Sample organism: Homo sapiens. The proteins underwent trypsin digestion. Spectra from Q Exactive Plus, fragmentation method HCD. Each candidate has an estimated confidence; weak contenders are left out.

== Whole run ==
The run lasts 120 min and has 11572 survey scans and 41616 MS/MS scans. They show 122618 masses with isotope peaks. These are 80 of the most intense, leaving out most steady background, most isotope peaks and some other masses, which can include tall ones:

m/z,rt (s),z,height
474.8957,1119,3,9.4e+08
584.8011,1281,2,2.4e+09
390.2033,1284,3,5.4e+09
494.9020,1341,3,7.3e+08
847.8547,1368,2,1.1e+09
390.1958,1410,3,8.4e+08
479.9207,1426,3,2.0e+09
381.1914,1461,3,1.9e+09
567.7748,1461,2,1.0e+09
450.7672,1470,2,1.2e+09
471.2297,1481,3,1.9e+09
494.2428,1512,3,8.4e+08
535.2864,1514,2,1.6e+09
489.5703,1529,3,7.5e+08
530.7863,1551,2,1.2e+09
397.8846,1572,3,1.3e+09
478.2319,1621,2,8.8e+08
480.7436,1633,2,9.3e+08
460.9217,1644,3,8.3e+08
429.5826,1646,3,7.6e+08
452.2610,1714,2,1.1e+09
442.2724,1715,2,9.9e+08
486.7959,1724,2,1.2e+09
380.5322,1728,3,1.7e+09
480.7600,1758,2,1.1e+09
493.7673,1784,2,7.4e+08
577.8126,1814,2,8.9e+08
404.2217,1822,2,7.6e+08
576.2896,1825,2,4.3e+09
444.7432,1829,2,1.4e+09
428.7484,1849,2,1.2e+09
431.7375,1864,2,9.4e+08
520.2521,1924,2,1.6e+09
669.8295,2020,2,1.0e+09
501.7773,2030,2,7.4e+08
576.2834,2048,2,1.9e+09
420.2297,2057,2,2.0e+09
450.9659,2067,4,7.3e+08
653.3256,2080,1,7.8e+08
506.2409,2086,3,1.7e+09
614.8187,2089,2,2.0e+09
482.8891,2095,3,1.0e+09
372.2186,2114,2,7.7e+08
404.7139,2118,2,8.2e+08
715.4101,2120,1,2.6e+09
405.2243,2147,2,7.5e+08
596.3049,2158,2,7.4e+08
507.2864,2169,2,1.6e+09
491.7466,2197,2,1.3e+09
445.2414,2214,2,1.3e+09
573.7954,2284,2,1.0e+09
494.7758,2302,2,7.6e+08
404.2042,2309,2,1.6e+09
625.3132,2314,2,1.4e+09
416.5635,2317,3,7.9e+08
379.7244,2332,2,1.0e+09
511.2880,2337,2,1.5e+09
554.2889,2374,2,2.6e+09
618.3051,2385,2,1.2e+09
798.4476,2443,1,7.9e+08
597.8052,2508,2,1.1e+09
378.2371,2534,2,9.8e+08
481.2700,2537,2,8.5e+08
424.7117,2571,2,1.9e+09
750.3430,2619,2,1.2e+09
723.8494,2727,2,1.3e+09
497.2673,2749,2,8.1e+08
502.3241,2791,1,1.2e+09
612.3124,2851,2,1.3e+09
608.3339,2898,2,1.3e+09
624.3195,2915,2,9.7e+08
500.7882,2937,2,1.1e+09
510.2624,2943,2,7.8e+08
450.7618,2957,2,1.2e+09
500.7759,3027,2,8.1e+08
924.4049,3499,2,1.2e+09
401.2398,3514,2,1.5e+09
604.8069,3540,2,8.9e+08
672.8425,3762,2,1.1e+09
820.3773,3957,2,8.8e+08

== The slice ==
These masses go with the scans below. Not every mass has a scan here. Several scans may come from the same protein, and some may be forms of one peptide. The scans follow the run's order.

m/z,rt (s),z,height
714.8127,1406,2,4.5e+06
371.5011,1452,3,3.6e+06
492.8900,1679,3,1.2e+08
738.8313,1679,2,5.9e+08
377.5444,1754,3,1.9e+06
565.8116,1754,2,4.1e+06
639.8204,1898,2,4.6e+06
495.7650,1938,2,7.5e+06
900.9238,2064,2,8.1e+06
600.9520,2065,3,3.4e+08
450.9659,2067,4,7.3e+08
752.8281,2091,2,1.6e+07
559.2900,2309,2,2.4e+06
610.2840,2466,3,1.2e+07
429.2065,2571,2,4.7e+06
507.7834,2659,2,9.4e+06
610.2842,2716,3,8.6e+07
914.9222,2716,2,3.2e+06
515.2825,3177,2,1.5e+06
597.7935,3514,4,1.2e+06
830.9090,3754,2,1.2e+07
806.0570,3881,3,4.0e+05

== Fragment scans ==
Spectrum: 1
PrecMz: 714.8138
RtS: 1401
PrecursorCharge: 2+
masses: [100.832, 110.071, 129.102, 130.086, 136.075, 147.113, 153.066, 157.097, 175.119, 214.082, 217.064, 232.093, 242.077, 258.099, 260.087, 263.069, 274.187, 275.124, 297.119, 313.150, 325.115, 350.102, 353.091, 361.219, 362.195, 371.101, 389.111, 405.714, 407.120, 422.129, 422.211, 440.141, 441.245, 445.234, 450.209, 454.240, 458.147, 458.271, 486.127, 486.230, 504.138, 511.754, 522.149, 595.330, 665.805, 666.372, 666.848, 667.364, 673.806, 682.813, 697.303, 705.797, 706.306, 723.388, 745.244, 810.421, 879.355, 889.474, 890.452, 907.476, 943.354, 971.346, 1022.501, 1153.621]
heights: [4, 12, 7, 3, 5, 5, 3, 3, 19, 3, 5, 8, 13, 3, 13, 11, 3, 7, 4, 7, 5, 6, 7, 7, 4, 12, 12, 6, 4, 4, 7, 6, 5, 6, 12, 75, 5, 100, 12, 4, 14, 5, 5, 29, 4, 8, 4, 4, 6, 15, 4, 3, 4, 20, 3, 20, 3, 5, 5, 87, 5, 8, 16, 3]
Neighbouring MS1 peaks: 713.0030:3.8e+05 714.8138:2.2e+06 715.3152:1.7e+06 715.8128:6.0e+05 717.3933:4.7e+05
Candidate sequences:
1. (fo)-SGSM(ox)DPSGAHPSVR (0.85)
Protein: KH domain-containing, RNA-binding, signal transduction-associated protein 1 (KHDRBS1, Q07666)
Explained peaks:
immonium H 110.071
y1 175.119
a3 232.093
b3-H2O 242.077
b3 260.087
int. M(ox)D 263.069
y2 274.187
int. PSGA 313.150
int. SM(ox)D 350.102
y3 361.219
y7++ 362.195
b4-H2O 389.111
y8++ 405.714
b4 407.120
y4-NH3 441.245
y9-H2O++ 445.234
int. PSGAH 450.209
y9++ 454.240
y4 458.271
b5-H2O 504.138
y10++ 511.754
b5 522.149
y5 595.330
y6 666.372
prec-CH4SO++ 682.813
y7 723.388
b8-H2O 745.244
y8 810.421
y9-NH3 890.452
y9 907.476
a10 943.354
b10 971.346
y10 1022.501

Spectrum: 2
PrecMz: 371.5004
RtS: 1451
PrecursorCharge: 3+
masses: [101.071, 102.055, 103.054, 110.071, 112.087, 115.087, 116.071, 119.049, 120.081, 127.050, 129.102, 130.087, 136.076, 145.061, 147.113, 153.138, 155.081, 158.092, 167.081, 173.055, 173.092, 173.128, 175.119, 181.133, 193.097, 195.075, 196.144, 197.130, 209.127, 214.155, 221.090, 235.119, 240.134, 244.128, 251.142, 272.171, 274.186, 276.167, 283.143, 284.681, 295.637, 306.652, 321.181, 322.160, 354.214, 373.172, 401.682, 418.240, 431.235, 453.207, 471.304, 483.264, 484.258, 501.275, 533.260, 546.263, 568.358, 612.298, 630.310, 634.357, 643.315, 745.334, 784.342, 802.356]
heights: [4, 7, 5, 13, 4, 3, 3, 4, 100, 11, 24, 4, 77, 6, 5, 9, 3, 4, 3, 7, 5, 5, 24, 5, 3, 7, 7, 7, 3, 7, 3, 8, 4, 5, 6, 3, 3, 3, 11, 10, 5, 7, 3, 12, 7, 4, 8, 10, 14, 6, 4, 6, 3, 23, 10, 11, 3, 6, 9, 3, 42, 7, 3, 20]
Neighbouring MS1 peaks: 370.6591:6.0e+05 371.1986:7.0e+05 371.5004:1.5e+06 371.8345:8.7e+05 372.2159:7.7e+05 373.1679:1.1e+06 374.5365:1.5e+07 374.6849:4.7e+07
Candidate sequences:
1. FYGDEEKD(-h2o)K (0.85)
Protein: Calreticulin (CALR, P27797)
Explained peaks:
immonium E 102.055
immonium F 120.081
y1-H2O 129.102
y1-NH3 130.087
immonium Y 136.076
int. GD-CO 145.061
y1 147.113
int. GD 173.055
int. YG-CO 193.097
int. YG 221.090
y2 244.128
a2 283.143
y5-H2O++ 306.652
y3-H2O 354.214
y6++ 373.172
y7++ 401.682
y5-H2O 612.298
y5 630.310
y6 745.334
y7-H2O 784.342
y7 802.356

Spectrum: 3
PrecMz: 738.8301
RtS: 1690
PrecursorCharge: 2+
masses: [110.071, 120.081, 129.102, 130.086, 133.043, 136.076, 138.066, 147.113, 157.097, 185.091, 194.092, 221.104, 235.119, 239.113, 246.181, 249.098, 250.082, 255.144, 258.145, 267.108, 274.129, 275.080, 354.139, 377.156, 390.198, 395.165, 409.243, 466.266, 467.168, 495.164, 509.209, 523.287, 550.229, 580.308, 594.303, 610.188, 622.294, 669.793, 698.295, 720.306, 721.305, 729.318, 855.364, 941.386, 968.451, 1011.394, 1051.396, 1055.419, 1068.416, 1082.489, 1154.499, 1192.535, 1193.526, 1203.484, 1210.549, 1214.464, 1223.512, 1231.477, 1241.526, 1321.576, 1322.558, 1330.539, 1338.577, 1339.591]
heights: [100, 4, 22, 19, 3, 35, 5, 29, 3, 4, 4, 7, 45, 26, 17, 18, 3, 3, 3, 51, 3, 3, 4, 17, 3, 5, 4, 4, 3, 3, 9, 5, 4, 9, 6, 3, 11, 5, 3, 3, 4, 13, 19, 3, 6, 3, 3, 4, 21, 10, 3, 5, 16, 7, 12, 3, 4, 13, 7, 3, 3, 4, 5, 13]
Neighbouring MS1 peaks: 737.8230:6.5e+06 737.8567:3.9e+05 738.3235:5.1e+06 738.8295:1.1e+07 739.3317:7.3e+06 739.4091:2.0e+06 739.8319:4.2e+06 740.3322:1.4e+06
Candidate sequences:
1. HEQNIDC(cam)GGGYVK (0.99)
Protein: Calreticulin (CALR, P27797)
Explained peaks:
immonium H 110.071
y1-H2O 129.102
y1-NH3 130.086
immonium C(cam) 133.043
immonium Y 136.076
y1 147.113
a2 239.113
y2 246.181
b2-H2O 249.098
b2 267.108
int. C(cam)GG 275.080
b3-H2O 377.156
b3 395.165
y3 409.243
y4 466.266
b4 509.209
y5 523.287
y6 580.308
b5 622.294
y8 855.364
y9 968.451
b9 1011.394
b10-NH3 1051.396
b10 1068.416
y10 1082.489
y11-H2O 1192.535
y11-NH3 1193.526
a11 1203.484
y11 1210.549
b11 1231.477
y12-H2O 1321.576
y12-NH3 1322.558
b12 1330.539
y12 1339.591

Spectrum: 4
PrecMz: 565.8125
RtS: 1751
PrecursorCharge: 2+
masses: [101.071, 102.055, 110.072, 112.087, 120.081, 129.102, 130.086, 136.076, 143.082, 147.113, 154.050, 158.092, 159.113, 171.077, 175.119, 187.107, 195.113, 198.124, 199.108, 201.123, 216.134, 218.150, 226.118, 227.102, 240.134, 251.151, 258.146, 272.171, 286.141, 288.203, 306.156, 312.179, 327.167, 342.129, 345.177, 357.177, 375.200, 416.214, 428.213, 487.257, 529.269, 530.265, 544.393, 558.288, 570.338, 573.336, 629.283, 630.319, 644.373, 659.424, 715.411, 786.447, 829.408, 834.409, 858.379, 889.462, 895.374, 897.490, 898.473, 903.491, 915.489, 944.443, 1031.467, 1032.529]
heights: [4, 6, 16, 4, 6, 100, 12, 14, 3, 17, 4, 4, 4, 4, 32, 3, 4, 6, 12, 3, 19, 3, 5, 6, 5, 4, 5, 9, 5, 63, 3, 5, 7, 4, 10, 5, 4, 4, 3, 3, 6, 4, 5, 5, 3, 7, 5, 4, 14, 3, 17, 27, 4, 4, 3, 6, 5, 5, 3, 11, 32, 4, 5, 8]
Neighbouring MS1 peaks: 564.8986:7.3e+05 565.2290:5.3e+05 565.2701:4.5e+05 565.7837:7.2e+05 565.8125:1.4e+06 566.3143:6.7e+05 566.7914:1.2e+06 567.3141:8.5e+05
Candidate sequences:
1. SKEAAAAVDIR (0.99)
Protein: Disco-interacting protein 2 homolog A (DIP2A, Q14689)
Explained peaks:
immonium E 102.055
immonium R-NH3 112.087
int. AA 143.082
y1-NH3 158.092
y1 175.119
b2-H2O 198.124
b2-NH3 199.108
b2 216.134
int. KE-H2O 240.134
int. KE 258.146
int. AVD 286.141
y2 288.203
b3-H2O 327.167
b3 345.177
int. AAVD 357.177
b4 416.214
b6 558.288
y5 573.336
y6 644.373
y7 715.411
y8 786.447
y9 915.489

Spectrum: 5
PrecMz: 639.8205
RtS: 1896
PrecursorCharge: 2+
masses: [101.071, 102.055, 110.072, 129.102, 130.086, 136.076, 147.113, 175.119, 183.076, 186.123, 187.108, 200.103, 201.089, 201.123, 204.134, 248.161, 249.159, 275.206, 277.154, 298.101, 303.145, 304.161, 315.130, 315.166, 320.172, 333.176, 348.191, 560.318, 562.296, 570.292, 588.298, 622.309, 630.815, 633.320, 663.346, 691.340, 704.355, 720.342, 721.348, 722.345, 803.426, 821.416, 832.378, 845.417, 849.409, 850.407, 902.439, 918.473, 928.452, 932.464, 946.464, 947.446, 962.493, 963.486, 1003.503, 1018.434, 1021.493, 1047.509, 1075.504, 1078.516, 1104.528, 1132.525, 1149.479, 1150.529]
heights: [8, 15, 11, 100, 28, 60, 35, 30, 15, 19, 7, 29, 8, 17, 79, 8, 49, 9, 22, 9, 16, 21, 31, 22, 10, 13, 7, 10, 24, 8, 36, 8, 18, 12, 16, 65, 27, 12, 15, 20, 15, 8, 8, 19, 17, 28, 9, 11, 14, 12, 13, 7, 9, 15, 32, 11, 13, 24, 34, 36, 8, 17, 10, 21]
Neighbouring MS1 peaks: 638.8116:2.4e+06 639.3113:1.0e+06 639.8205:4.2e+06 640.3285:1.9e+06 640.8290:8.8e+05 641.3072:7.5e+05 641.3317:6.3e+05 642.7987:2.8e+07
Candidate sequences:
1. YRLEEPGTEGK (0.99)
Protein: Protein KIBRA (WWC1, Q8IX03)
Explained peaks:
immonium E 102.055
y1-H2O 129.102
y1-NH3 130.086
immonium Y 136.076
y1 147.113
y2-H2O 186.123
y2-NH3 187.108
y2 204.134
b2-NH3 303.145
y3-H2O 315.166
b2 320.172
y3 333.176
b4 562.296
y6-H2O 570.292
y6 588.298
prec-H2O++ 630.815
a5 663.346
b5 691.340
b7 845.417
a8 918.473
b8-H2O 928.452
b8 946.464
a9 1047.509
b9 1075.504
a10 1104.528
b10 1132.525
Likely also present: YLAEVAAGDDKK, 2+, precursor 640.33. Ions: y2 275.206, b2 277.154, b3 348.191, y6 633.320, y7 704.355, y8 803.426, y9 932.464, y10 1003.503

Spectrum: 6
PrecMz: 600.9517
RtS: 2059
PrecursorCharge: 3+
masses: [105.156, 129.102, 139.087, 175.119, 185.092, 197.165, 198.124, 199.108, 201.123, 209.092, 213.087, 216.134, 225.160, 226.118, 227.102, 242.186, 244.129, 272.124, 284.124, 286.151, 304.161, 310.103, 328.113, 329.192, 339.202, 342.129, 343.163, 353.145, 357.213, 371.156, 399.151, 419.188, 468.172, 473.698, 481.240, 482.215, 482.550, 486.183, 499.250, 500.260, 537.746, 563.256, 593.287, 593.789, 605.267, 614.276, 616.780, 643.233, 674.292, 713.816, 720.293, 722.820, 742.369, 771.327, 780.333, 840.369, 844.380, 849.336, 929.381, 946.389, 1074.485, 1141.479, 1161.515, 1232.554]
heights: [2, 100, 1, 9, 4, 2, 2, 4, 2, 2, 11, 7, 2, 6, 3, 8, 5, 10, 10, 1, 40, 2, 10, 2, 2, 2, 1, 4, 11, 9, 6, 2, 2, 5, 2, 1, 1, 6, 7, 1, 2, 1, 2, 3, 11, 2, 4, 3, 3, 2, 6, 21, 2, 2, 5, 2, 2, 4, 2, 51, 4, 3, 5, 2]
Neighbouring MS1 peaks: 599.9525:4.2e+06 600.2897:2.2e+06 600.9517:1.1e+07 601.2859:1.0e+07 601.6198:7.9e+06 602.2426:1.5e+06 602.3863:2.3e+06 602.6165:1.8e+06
Candidate sequences:
1. IKDPDASKPEDWDER (0.99)
Protein: Calreticulin (CALR, P27797)
Explained peaks:
y1 175.119
int. DP-CO 185.092
int. SK-H2O 198.124
int. PE-CO 199.108
int. PE-H2O 209.092
int. DP 213.087
int. SK 216.134
b2-NH3 225.160
int. PE 227.102
b2 242.186
int. KD 244.129
int. PDA 284.124
y2-H2O 286.151
y2 304.161
int. DPD 328.113
b3-H2O 339.202
int. PED 342.129
b3 357.213
int. PDAS 371.156
int. DPDA 399.151
y3 419.188
y7++ 473.698
y12+++ 482.215
y12+++ iso1 482.550
int. PDASK 499.250
y8++ 537.746
y14+++ 563.256
y4 605.267
y10++ 616.780
int. PEDWD 643.233
y11++ 674.292
y12-H2O++ 713.816
y5 720.293
y12++ 722.820
y13-H2O++ 771.327
y13++ 780.333
y14++ 844.380
y6 849.336
y7 946.389
y8 1074.485
y9 1161.515
y10 1232.554

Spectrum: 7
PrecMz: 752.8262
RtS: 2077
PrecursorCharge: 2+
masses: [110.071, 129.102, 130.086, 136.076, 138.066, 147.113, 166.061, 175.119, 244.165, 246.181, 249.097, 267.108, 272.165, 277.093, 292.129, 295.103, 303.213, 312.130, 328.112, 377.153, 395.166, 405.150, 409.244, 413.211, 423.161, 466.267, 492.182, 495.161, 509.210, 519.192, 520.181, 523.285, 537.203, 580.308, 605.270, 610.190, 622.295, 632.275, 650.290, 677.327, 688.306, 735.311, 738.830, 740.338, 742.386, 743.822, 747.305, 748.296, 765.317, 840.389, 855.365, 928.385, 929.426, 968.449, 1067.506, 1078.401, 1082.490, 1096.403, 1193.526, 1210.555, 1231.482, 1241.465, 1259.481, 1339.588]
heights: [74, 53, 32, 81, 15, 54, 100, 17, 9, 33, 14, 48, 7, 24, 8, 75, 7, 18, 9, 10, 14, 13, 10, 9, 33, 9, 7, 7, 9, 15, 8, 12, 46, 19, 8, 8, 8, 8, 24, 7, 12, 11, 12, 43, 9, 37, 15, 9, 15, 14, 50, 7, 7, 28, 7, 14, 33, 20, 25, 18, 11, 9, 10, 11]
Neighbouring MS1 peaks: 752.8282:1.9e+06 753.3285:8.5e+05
Against scan 3, the neutral mass is about 27.99 Da heavier. Recurring here: scan 3's y4, y5, y6, y8, y9, y10, y11 and y12. Shifted by that mass: scan 3's b2 to 295.103, b3 to 423.161, b4 to 537.203, b5 to 650.290, b10 to 1096.403.
Candidate sequences:
1. (fo)-HEQNIDC(cam)GGGYVK (0.90)
Protein: Calreticulin (CALR, P27797)
Explained peaks:
immonium H 110.071
y1-H2O 129.102
y1-NH3 130.086
immonium Y 136.076
a1 138.066
y1 147.113
b1 166.061
y2 246.181
a2 267.108
b2-H2O 277.093
b2 295.103
a3 395.166
b3-H2O 405.150
y3 409.244
b3 423.161
y4 466.267
a4 509.210
b4-H2O 519.192
b4-NH3 520.181
y5 523.285
b4 537.203
y6 580.308
a5 622.295
b5-H2O 632.275
b5 650.290
y7 740.338
prec-H2O++ 743.822
b6-H2O 747.305
b6-NH3 748.296
b6 765.317
y8 855.365
y9 968.449
b10-H2O 1078.401
y10 1082.490
b10 1096.403
y11-NH3 1193.526
y11 1210.555
a11 1231.482
b11-H2O 1241.465
b11 1259.481
y12 1339.588

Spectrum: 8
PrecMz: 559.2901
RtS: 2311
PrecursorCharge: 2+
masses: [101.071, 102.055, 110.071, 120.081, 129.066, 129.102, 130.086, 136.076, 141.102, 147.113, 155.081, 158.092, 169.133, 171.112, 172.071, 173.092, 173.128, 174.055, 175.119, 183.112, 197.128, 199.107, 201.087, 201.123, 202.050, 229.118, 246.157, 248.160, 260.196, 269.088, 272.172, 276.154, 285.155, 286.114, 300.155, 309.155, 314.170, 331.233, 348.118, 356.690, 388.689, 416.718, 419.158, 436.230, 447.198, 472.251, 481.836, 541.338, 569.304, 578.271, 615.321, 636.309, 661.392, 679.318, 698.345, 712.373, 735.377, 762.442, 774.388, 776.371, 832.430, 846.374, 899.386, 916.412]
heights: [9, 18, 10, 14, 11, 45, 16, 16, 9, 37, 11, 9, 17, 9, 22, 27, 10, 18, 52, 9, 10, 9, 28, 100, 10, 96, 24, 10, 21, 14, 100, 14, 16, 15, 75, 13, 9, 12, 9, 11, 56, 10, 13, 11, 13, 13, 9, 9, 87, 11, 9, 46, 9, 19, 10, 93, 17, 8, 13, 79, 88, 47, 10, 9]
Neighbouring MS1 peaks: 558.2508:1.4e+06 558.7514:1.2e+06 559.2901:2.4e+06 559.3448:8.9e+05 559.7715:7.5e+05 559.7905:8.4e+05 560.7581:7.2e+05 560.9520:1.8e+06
Candidate sequences:
1. DIIPTQM(ox)QR (0.98)
Protein: Rho guanine nucleotide exchange factor 12 (ARHGEF12, Q9NZN5)
Explained peaks:
immonium Q 101.071
y1-NH3 158.092
y1 175.119
a2 201.123
b2 229.118
y6-CH4SO++ 356.690
y6++ 388.689
y7-H2O++ 436.230
y4 578.271
y5-CH4SO 615.321
y5 679.318
y6-CH4SO 712.373
y6 776.371

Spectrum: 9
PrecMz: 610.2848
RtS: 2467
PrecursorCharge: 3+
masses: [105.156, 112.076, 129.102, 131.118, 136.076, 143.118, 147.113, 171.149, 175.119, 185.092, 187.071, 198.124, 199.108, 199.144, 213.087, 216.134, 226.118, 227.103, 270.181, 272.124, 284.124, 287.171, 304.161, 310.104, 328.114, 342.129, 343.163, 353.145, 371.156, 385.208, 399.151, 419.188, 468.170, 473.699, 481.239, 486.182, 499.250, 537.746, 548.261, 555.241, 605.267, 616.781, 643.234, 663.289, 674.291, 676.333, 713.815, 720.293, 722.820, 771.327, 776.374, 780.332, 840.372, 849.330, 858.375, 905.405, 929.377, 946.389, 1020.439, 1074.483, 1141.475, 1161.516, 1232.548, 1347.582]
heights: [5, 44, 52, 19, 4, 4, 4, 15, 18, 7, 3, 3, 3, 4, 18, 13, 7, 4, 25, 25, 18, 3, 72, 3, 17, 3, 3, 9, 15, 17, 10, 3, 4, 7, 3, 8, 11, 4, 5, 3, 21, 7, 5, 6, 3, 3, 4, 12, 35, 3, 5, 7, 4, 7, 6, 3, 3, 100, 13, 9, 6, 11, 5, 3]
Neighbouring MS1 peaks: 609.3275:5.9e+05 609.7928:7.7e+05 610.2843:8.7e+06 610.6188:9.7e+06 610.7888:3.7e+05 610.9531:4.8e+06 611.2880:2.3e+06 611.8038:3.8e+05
Against scan 6, the neutral mass is about 28.00 Da heavier. Recurring here: scan 6's y8, y8++, y9, y10, y10++, y11++, y12++ and y13++. Moved by the same mass, divided by the ion's charge: scan 6's b2 to 270.181, b3 to 385.208, y14++ to 858.375.
Candidate sequences:
1. IK(fo)DPDASKPEDWDER (0.80)
2. (fo)-IKDPDASKPEDWDER (0.10)
Protein: Calreticulin (CALR, P27797)
Explained peaks (top candidate):
y1 175.119
int. DP-CO 185.092
int. DA 187.071
int. SK-H2O 198.124
int. PE-CO 199.108
int. DP 213.087
int. SK 216.134
int. PE 227.103
b2 270.181
int. K(fo)D 272.124
int. PDA 284.124
int. ASK 287.171
y2 304.161
int. DPD 328.114
int. PED 342.129
int. PDAS 371.156
b3 385.208
int. DPDA 399.151
y3 419.188
y7++ 473.699
int. PDASK 499.250
y8++ 537.746
y4 605.267
y10++ 616.781
int. PEDWD 643.234
y11++ 674.291
y12-H2O++ 713.815
y5 720.293
y12++ 722.820
y13-H2O++ 771.327
y13++ 780.332
y6 849.330
y14++ 858.375
y7 946.389
y8 1074.483
y9 1161.516
y10 1232.548
y11 1347.582

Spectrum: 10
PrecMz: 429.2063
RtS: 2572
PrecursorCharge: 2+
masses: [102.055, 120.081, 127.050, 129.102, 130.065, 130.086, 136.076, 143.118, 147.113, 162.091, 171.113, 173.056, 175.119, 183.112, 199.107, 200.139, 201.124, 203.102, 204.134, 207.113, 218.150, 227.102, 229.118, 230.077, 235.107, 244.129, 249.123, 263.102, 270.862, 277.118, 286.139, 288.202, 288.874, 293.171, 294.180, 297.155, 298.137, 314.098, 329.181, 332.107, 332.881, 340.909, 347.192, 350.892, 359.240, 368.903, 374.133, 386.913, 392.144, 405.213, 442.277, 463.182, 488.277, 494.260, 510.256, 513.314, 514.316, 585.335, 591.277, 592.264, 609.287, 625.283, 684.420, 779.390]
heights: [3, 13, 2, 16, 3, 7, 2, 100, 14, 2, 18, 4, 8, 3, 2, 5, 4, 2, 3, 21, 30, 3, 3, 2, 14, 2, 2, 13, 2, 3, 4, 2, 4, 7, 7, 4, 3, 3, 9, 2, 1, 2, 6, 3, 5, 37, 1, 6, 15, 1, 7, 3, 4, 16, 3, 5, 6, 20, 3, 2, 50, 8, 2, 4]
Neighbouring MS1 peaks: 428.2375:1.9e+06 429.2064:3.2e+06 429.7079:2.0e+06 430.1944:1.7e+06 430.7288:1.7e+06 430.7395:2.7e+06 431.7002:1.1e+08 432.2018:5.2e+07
Candidate sequences: unassigned

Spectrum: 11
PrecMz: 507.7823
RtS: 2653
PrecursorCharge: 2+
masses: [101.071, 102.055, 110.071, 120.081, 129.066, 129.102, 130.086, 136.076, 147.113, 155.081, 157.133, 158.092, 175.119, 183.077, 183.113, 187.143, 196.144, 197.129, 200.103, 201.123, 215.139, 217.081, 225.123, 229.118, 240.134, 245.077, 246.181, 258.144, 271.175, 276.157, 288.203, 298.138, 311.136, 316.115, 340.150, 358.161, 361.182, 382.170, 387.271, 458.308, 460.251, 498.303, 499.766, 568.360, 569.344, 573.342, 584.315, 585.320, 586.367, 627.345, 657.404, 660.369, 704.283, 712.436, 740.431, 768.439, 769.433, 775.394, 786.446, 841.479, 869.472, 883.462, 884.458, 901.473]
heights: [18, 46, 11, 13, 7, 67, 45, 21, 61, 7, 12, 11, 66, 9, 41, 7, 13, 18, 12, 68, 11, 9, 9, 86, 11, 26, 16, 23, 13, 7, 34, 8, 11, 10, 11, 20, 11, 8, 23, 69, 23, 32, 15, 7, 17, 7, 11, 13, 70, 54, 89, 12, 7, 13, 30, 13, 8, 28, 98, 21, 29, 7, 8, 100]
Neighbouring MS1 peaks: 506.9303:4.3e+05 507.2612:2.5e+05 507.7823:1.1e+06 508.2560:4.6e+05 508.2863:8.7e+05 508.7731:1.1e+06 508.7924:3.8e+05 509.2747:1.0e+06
Candidate sequences:
1. LDEAQAVLR (0.99)
Protein: Protein KIBRA (WWC1, Q8IX03)
Explained peaks:
immonium Q 101.071
immonium E 102.055
y1-NH3 158.092
y1 175.119
int. AQ 200.103
a2 201.123
int. DE-CO 217.081
b2 229.118
int. DE 245.077
y2-NH3 271.175
y2 288.203
int. DEA 316.115
b3-H2O 340.150
b3 358.161
y3 387.271
y4 458.308
y5-NH3 569.344
y5 586.367
y6 657.404
y7-H2O 768.439
y7 786.446
y8-H2O 883.462
y8-H2O iso1 884.458
y8 901.473

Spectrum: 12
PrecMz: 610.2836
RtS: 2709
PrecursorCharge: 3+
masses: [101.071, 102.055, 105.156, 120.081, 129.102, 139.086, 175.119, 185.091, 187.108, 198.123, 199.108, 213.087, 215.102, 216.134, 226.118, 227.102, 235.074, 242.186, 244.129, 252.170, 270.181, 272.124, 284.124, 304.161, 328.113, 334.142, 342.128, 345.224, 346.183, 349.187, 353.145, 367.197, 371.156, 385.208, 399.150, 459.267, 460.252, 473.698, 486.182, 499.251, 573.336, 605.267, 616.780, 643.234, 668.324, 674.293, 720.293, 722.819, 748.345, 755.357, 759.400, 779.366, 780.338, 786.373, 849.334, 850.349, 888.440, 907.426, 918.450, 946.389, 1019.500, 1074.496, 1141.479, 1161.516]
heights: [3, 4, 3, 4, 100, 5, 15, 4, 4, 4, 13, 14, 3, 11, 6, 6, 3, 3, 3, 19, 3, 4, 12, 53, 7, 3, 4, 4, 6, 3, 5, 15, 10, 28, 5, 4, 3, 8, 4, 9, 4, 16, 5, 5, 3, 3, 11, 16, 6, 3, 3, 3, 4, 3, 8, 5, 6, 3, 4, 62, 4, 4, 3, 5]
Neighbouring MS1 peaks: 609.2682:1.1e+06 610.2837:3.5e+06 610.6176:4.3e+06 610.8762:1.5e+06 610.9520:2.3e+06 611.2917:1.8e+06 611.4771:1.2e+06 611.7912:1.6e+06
Relative to scan 6, this peptide measures about 28.00 Da heavier. The peaks in common include that scan's y6, y7, y7++, y9, y10++, y11++, y12++ and y13++. Shifted by that mass: scan 6's b2 to 270.181, b3 to 385.208.
Candidate sequences:
1. (fo)-IKDPDASKPEDWDER (0.90)
Protein: Calreticulin (CALR, P27797)
Explained peaks:
immonium E 102.055
y1 175.119
int. DP-CO 185.091
int. SK-H2O 198.123
int. PE-CO 199.108
int. DP 213.087
int. SK 216.134
int. PE 227.102
a2 242.186
int. KD 244.129
b2-H2O 252.170
b2 270.181
int. PDA 284.124
y2 304.161
int. DPD 328.113
int. PED 342.128
b3-H2O 367.197
int. PDAS 371.156
b3 385.208
int. DPDA 399.150
y7++ 473.698
int. PDASK 499.251
y4 605.267
y10++ 616.780
int. PEDWD 643.234
b6 668.324
y11++ 674.293
y5 720.293
y12++ 722.819
b7 755.357
y13++ 780.338
y6 849.334
y7 946.389
y9 1161.516

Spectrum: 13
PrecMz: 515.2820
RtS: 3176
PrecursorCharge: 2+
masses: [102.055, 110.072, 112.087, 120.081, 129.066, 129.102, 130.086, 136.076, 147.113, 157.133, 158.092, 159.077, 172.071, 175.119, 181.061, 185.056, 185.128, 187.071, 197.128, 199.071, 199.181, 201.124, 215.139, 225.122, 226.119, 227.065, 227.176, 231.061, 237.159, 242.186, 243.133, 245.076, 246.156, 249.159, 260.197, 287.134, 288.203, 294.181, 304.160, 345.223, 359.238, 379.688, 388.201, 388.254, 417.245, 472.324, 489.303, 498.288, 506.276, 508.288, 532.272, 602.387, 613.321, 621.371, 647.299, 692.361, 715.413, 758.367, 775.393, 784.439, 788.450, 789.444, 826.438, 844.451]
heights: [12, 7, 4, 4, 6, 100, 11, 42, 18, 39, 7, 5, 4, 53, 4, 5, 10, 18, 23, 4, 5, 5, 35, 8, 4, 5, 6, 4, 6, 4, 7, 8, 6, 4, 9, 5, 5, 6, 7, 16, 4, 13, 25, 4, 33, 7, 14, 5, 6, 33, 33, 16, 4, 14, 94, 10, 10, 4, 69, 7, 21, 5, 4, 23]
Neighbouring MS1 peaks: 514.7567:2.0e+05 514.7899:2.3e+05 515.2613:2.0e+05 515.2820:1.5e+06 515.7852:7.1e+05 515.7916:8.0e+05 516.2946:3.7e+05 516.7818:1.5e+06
Candidate sequences:
1. (fo)-LIKDDIER (0.90)
Protein: Pyridoxal-dependent decarboxylase domain-containing protein 1 (PDXDC1, Q6P996) (or a close relative)
Explained peaks:
immonium E 102.055
immonium R-NH3 112.087
y1-NH3 158.092
y1 175.119
a2 227.176
b2-H2O 237.159
y2-NH3 287.134
y2 304.160
y6-NH3++ 379.688
y6++ 388.201
y3 417.245
b4 498.288
prec-H2O++ 506.276
y4 532.272
b5 613.321
y5 647.299
y6-NH3 758.367
y6 775.393

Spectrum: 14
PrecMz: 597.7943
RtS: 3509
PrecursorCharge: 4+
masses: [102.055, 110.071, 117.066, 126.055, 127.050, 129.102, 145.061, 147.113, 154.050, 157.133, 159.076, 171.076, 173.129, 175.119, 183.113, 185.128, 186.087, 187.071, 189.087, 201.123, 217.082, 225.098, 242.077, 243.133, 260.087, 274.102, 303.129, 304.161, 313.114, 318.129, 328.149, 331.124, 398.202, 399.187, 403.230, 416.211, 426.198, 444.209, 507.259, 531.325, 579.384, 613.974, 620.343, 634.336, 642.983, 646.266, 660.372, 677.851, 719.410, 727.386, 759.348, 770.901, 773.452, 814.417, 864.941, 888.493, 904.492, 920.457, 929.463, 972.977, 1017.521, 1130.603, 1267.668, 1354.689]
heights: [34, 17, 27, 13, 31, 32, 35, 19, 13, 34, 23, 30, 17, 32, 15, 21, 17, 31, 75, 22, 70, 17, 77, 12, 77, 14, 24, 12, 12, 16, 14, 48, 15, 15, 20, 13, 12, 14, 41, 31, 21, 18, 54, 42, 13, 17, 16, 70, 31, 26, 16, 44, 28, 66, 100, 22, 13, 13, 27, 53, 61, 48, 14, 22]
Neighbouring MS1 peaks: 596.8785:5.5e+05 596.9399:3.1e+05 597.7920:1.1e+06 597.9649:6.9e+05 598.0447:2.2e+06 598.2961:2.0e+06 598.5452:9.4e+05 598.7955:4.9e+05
Candidate sequences:
1. GSDALSETSSVSHIEDLEKVER (0.99)
Protein: Pyridoxal-dependent decarboxylase domain-containing protein 1 (PDXDC1, Q6P996)
Explained peaks:
immonium E 102.055
immonium H 110.071
a2 117.066
b2-H2O 127.050
b2 145.061
int. AL-CO 157.133
int. DA-CO 159.076
int. TS-H2O 171.076
int. LS-CO 173.129
y1 175.119
int. LS-H2O 183.113
int. AL 185.128
int. DA 187.071
int. TS 189.087
int. LS 201.123
int. SE 217.082
int. SH 225.098
b3-H2O 242.077
int. IE 243.133
b3 260.087
int. SDA 274.102
a4 303.129
y2 304.161
b4-H2O 313.114
int. SET 318.129
b4 331.124
y3 403.230
a5 416.211
b5-H2O 426.198
b5 444.209
y4 531.325
y10++ 634.336
y5 660.372
y11++ 677.851
y12++ 727.386
y13++ 770.901
y6 773.452
y14++ 814.417
y15++ 864.941
y16-H2O++ 920.457
y16++ 929.463
y17++ 972.977
y8 1017.521
y9 1130.603
y10 1267.668
y11 1354.689
Likely also present: AKDDSELEGQVISC(cam)LK, 3+, precursor 597.97. Ions: y1 147.113, y4 507.259, y5 620.343, b6 646.266, y6 719.410, b7 759.348, y8 904.492

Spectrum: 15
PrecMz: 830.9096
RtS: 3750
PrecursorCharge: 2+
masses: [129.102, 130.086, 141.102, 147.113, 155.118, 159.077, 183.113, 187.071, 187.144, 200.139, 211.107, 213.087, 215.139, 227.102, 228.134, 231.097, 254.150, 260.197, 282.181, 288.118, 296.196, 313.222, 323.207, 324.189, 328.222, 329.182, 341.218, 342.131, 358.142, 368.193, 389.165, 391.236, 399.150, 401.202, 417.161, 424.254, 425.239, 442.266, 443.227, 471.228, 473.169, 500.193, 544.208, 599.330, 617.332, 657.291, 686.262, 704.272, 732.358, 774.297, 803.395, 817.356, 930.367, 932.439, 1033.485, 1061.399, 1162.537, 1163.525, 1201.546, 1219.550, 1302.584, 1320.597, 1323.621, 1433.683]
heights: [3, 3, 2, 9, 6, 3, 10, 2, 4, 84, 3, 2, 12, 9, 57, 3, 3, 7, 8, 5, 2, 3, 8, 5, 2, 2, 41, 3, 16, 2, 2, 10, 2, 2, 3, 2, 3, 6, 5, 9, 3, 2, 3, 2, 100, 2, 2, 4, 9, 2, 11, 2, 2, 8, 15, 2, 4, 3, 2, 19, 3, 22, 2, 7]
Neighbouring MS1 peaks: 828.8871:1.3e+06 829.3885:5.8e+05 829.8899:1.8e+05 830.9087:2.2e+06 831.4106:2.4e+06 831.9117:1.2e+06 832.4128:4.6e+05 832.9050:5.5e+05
Candidate sequences:
1. NLLTGETEADPEMIK (0.99)
Protein: Putative lipid scramblase CLPTM1 (CLPTM1, O96005)
Explained peaks:
y1-H2O 129.102
y1-NH3 130.086
y1 147.113
int. TG 159.077
int. GE 187.071
int. LT-CO 187.144
a2 200.139
b2-NH3 211.107
int. DP 213.087
int. LT 215.139
int. PE 227.102
b2 228.134
int. ET 231.097
y2 260.197
int. TGE 288.118
a3 313.222
b3-H2O 323.207
b3-NH3 324.189
int. LLT 328.222
b3 341.218
int. DPE 342.131
int. PEM 358.142
int. TGET 389.165
y3 391.236
int. LTGE 401.202
int. GETE 417.161
b4-H2O 424.254
b4-NH3 425.239
b4 442.266
int. PEMI 471.228
int. DPEM 473.169
y5 617.332
y6 732.358
y7 803.395
y8 932.439
y9 1033.485
y10 1162.537
y11-H2O 1201.546
y11 1219.550
y12-H2O 1302.584
y12 1320.597
y13 1433.683

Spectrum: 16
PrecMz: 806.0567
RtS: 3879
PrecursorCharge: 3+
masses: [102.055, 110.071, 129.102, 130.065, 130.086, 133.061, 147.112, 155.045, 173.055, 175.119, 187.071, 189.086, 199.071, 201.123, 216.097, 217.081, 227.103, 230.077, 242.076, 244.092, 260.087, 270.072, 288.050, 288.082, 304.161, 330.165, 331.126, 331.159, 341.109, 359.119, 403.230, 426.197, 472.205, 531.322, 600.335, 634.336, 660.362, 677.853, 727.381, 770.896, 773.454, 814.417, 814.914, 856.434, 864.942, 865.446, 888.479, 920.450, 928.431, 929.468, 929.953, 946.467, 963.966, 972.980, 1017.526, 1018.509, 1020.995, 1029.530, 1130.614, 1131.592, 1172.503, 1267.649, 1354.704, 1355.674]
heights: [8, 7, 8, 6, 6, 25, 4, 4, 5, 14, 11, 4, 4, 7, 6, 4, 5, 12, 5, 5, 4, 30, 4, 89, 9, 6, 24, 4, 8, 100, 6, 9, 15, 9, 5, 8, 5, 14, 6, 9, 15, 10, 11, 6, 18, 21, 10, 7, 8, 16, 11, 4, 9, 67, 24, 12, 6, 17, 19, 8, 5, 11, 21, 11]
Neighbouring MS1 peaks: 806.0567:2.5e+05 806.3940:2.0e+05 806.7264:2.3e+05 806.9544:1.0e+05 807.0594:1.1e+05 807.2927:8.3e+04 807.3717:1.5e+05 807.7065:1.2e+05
Compared with scan 14, the neutral mass is about 28.00 Da heavier. Recurring here: that scan's y11, y11++, y12++, y13++, y14++, y15++, y16++ and y17++. Moved by the same mass: scan 14's b2 to 173.055, b3 to 288.082, b4 to 359.119, b5 to 472.205.
Candidate sequences:
1. (fo)-GSDALSETSSVSHIEDLEKVER (0.90)
Protein: Pyridoxal-dependent decarboxylase domain-containing protein 1 (PDXDC1, Q6P996)
Explained peaks:
immonium E 102.055
immonium H 110.071
b2-H2O 155.045
b2 173.055
y1 175.119
int. DA 187.071
int. TS 189.086
int. SE-H2O 199.071
int. LS 201.123
int. SE 217.081
a3 260.087
b3-H2O 270.072
b3 288.082
y2 304.161
int. LSE 330.165
a4 331.126
b4-H2O 341.109
b4 359.119
y3 403.230
b5 472.205
y4 531.322
y10++ 634.336
y5 660.362
y11++ 677.853
y12++ 727.381
y13++ 770.896
y6 773.454
y14++ 814.417
y14++ iso1 814.914
y15-NH3++ 856.434
y15++ 864.942
y15++ iso1 865.446
y7 888.479
y16-H2O++ 920.450
y16++ 929.468
y17-H2O++ 963.966
y17++ 972.980
y8 1017.526
y18-NH3++ 1020.995
y18++ 1029.530
y9 1130.614
y10 1267.649
y11 1354.704

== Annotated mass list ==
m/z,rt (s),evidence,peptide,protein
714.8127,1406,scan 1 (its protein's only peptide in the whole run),(fo)-SGSM(ox)DPSGAHPSVR,KHDRBS1 (rests on one peptide)
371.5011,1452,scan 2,FYGDEEKD(-h2o)K,CALR
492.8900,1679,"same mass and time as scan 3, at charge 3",HEQNIDC(cam)GGGYVK,CALR
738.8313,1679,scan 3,HEQNIDC(cam)GGGYVK,CALR
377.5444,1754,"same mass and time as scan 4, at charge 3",SKEAAAAVDIR,DIP2A
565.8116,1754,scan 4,SKEAAAAVDIR,DIP2A
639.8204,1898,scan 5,YRLEEPGTEGK,WWC1
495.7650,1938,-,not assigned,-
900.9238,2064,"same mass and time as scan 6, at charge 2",IKDPDASKPEDWDER,CALR
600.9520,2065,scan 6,IKDPDASKPEDWDER,CALR
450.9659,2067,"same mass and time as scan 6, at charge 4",IKDPDASKPEDWDER,CALR
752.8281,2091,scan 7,(fo)-HEQNIDC(cam)GGGYVK,CALR
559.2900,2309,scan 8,DIIPTQM(ox)QR,ARHGEF12
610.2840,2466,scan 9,IK(fo)DPDASKPEDWDER (site uncertain),CALR
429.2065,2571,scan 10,not assigned,-
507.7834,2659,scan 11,LDEAQAVLR,WWC1
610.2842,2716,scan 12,(fo)-IKDPDASKPEDWDER,CALR
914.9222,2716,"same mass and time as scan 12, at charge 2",(fo)-IKDPDASKPEDWDER,CALR
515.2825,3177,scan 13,(fo)-LIKDDIER,PDXDC1 (or a close relative)
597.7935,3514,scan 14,GSDALSETSSVSHIEDLEKVER,PDXDC1
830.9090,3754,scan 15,NLLTGETEADPEMIK,CLPTM1
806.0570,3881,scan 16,(fo)-GSDALSETSSVSHIEDLEKVER,PDXDC1

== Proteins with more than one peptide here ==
- Scans 2, 3, 6, 7, 9 and 12: 3 peptides of Calreticulin (CALR, P27797). These scans cover residues 56-64, 99-111 and 208-222 of its 417 residues.
- Scans 5 and 11: 2 peptides of Protein KIBRA (WWC1, Q8IX03). These scans cover residues 211-219 and 589-599 of its 1113 residues.
- Scans 13, 14 and 16: 2 peptides of Pyridoxal-dependent decarboxylase domain-containing protein 1 (PDXDC1, Q6P996). These scans cover residues 224-231 and 713-734 of its 788 residues. 1 of the peptides could also come from a close relative.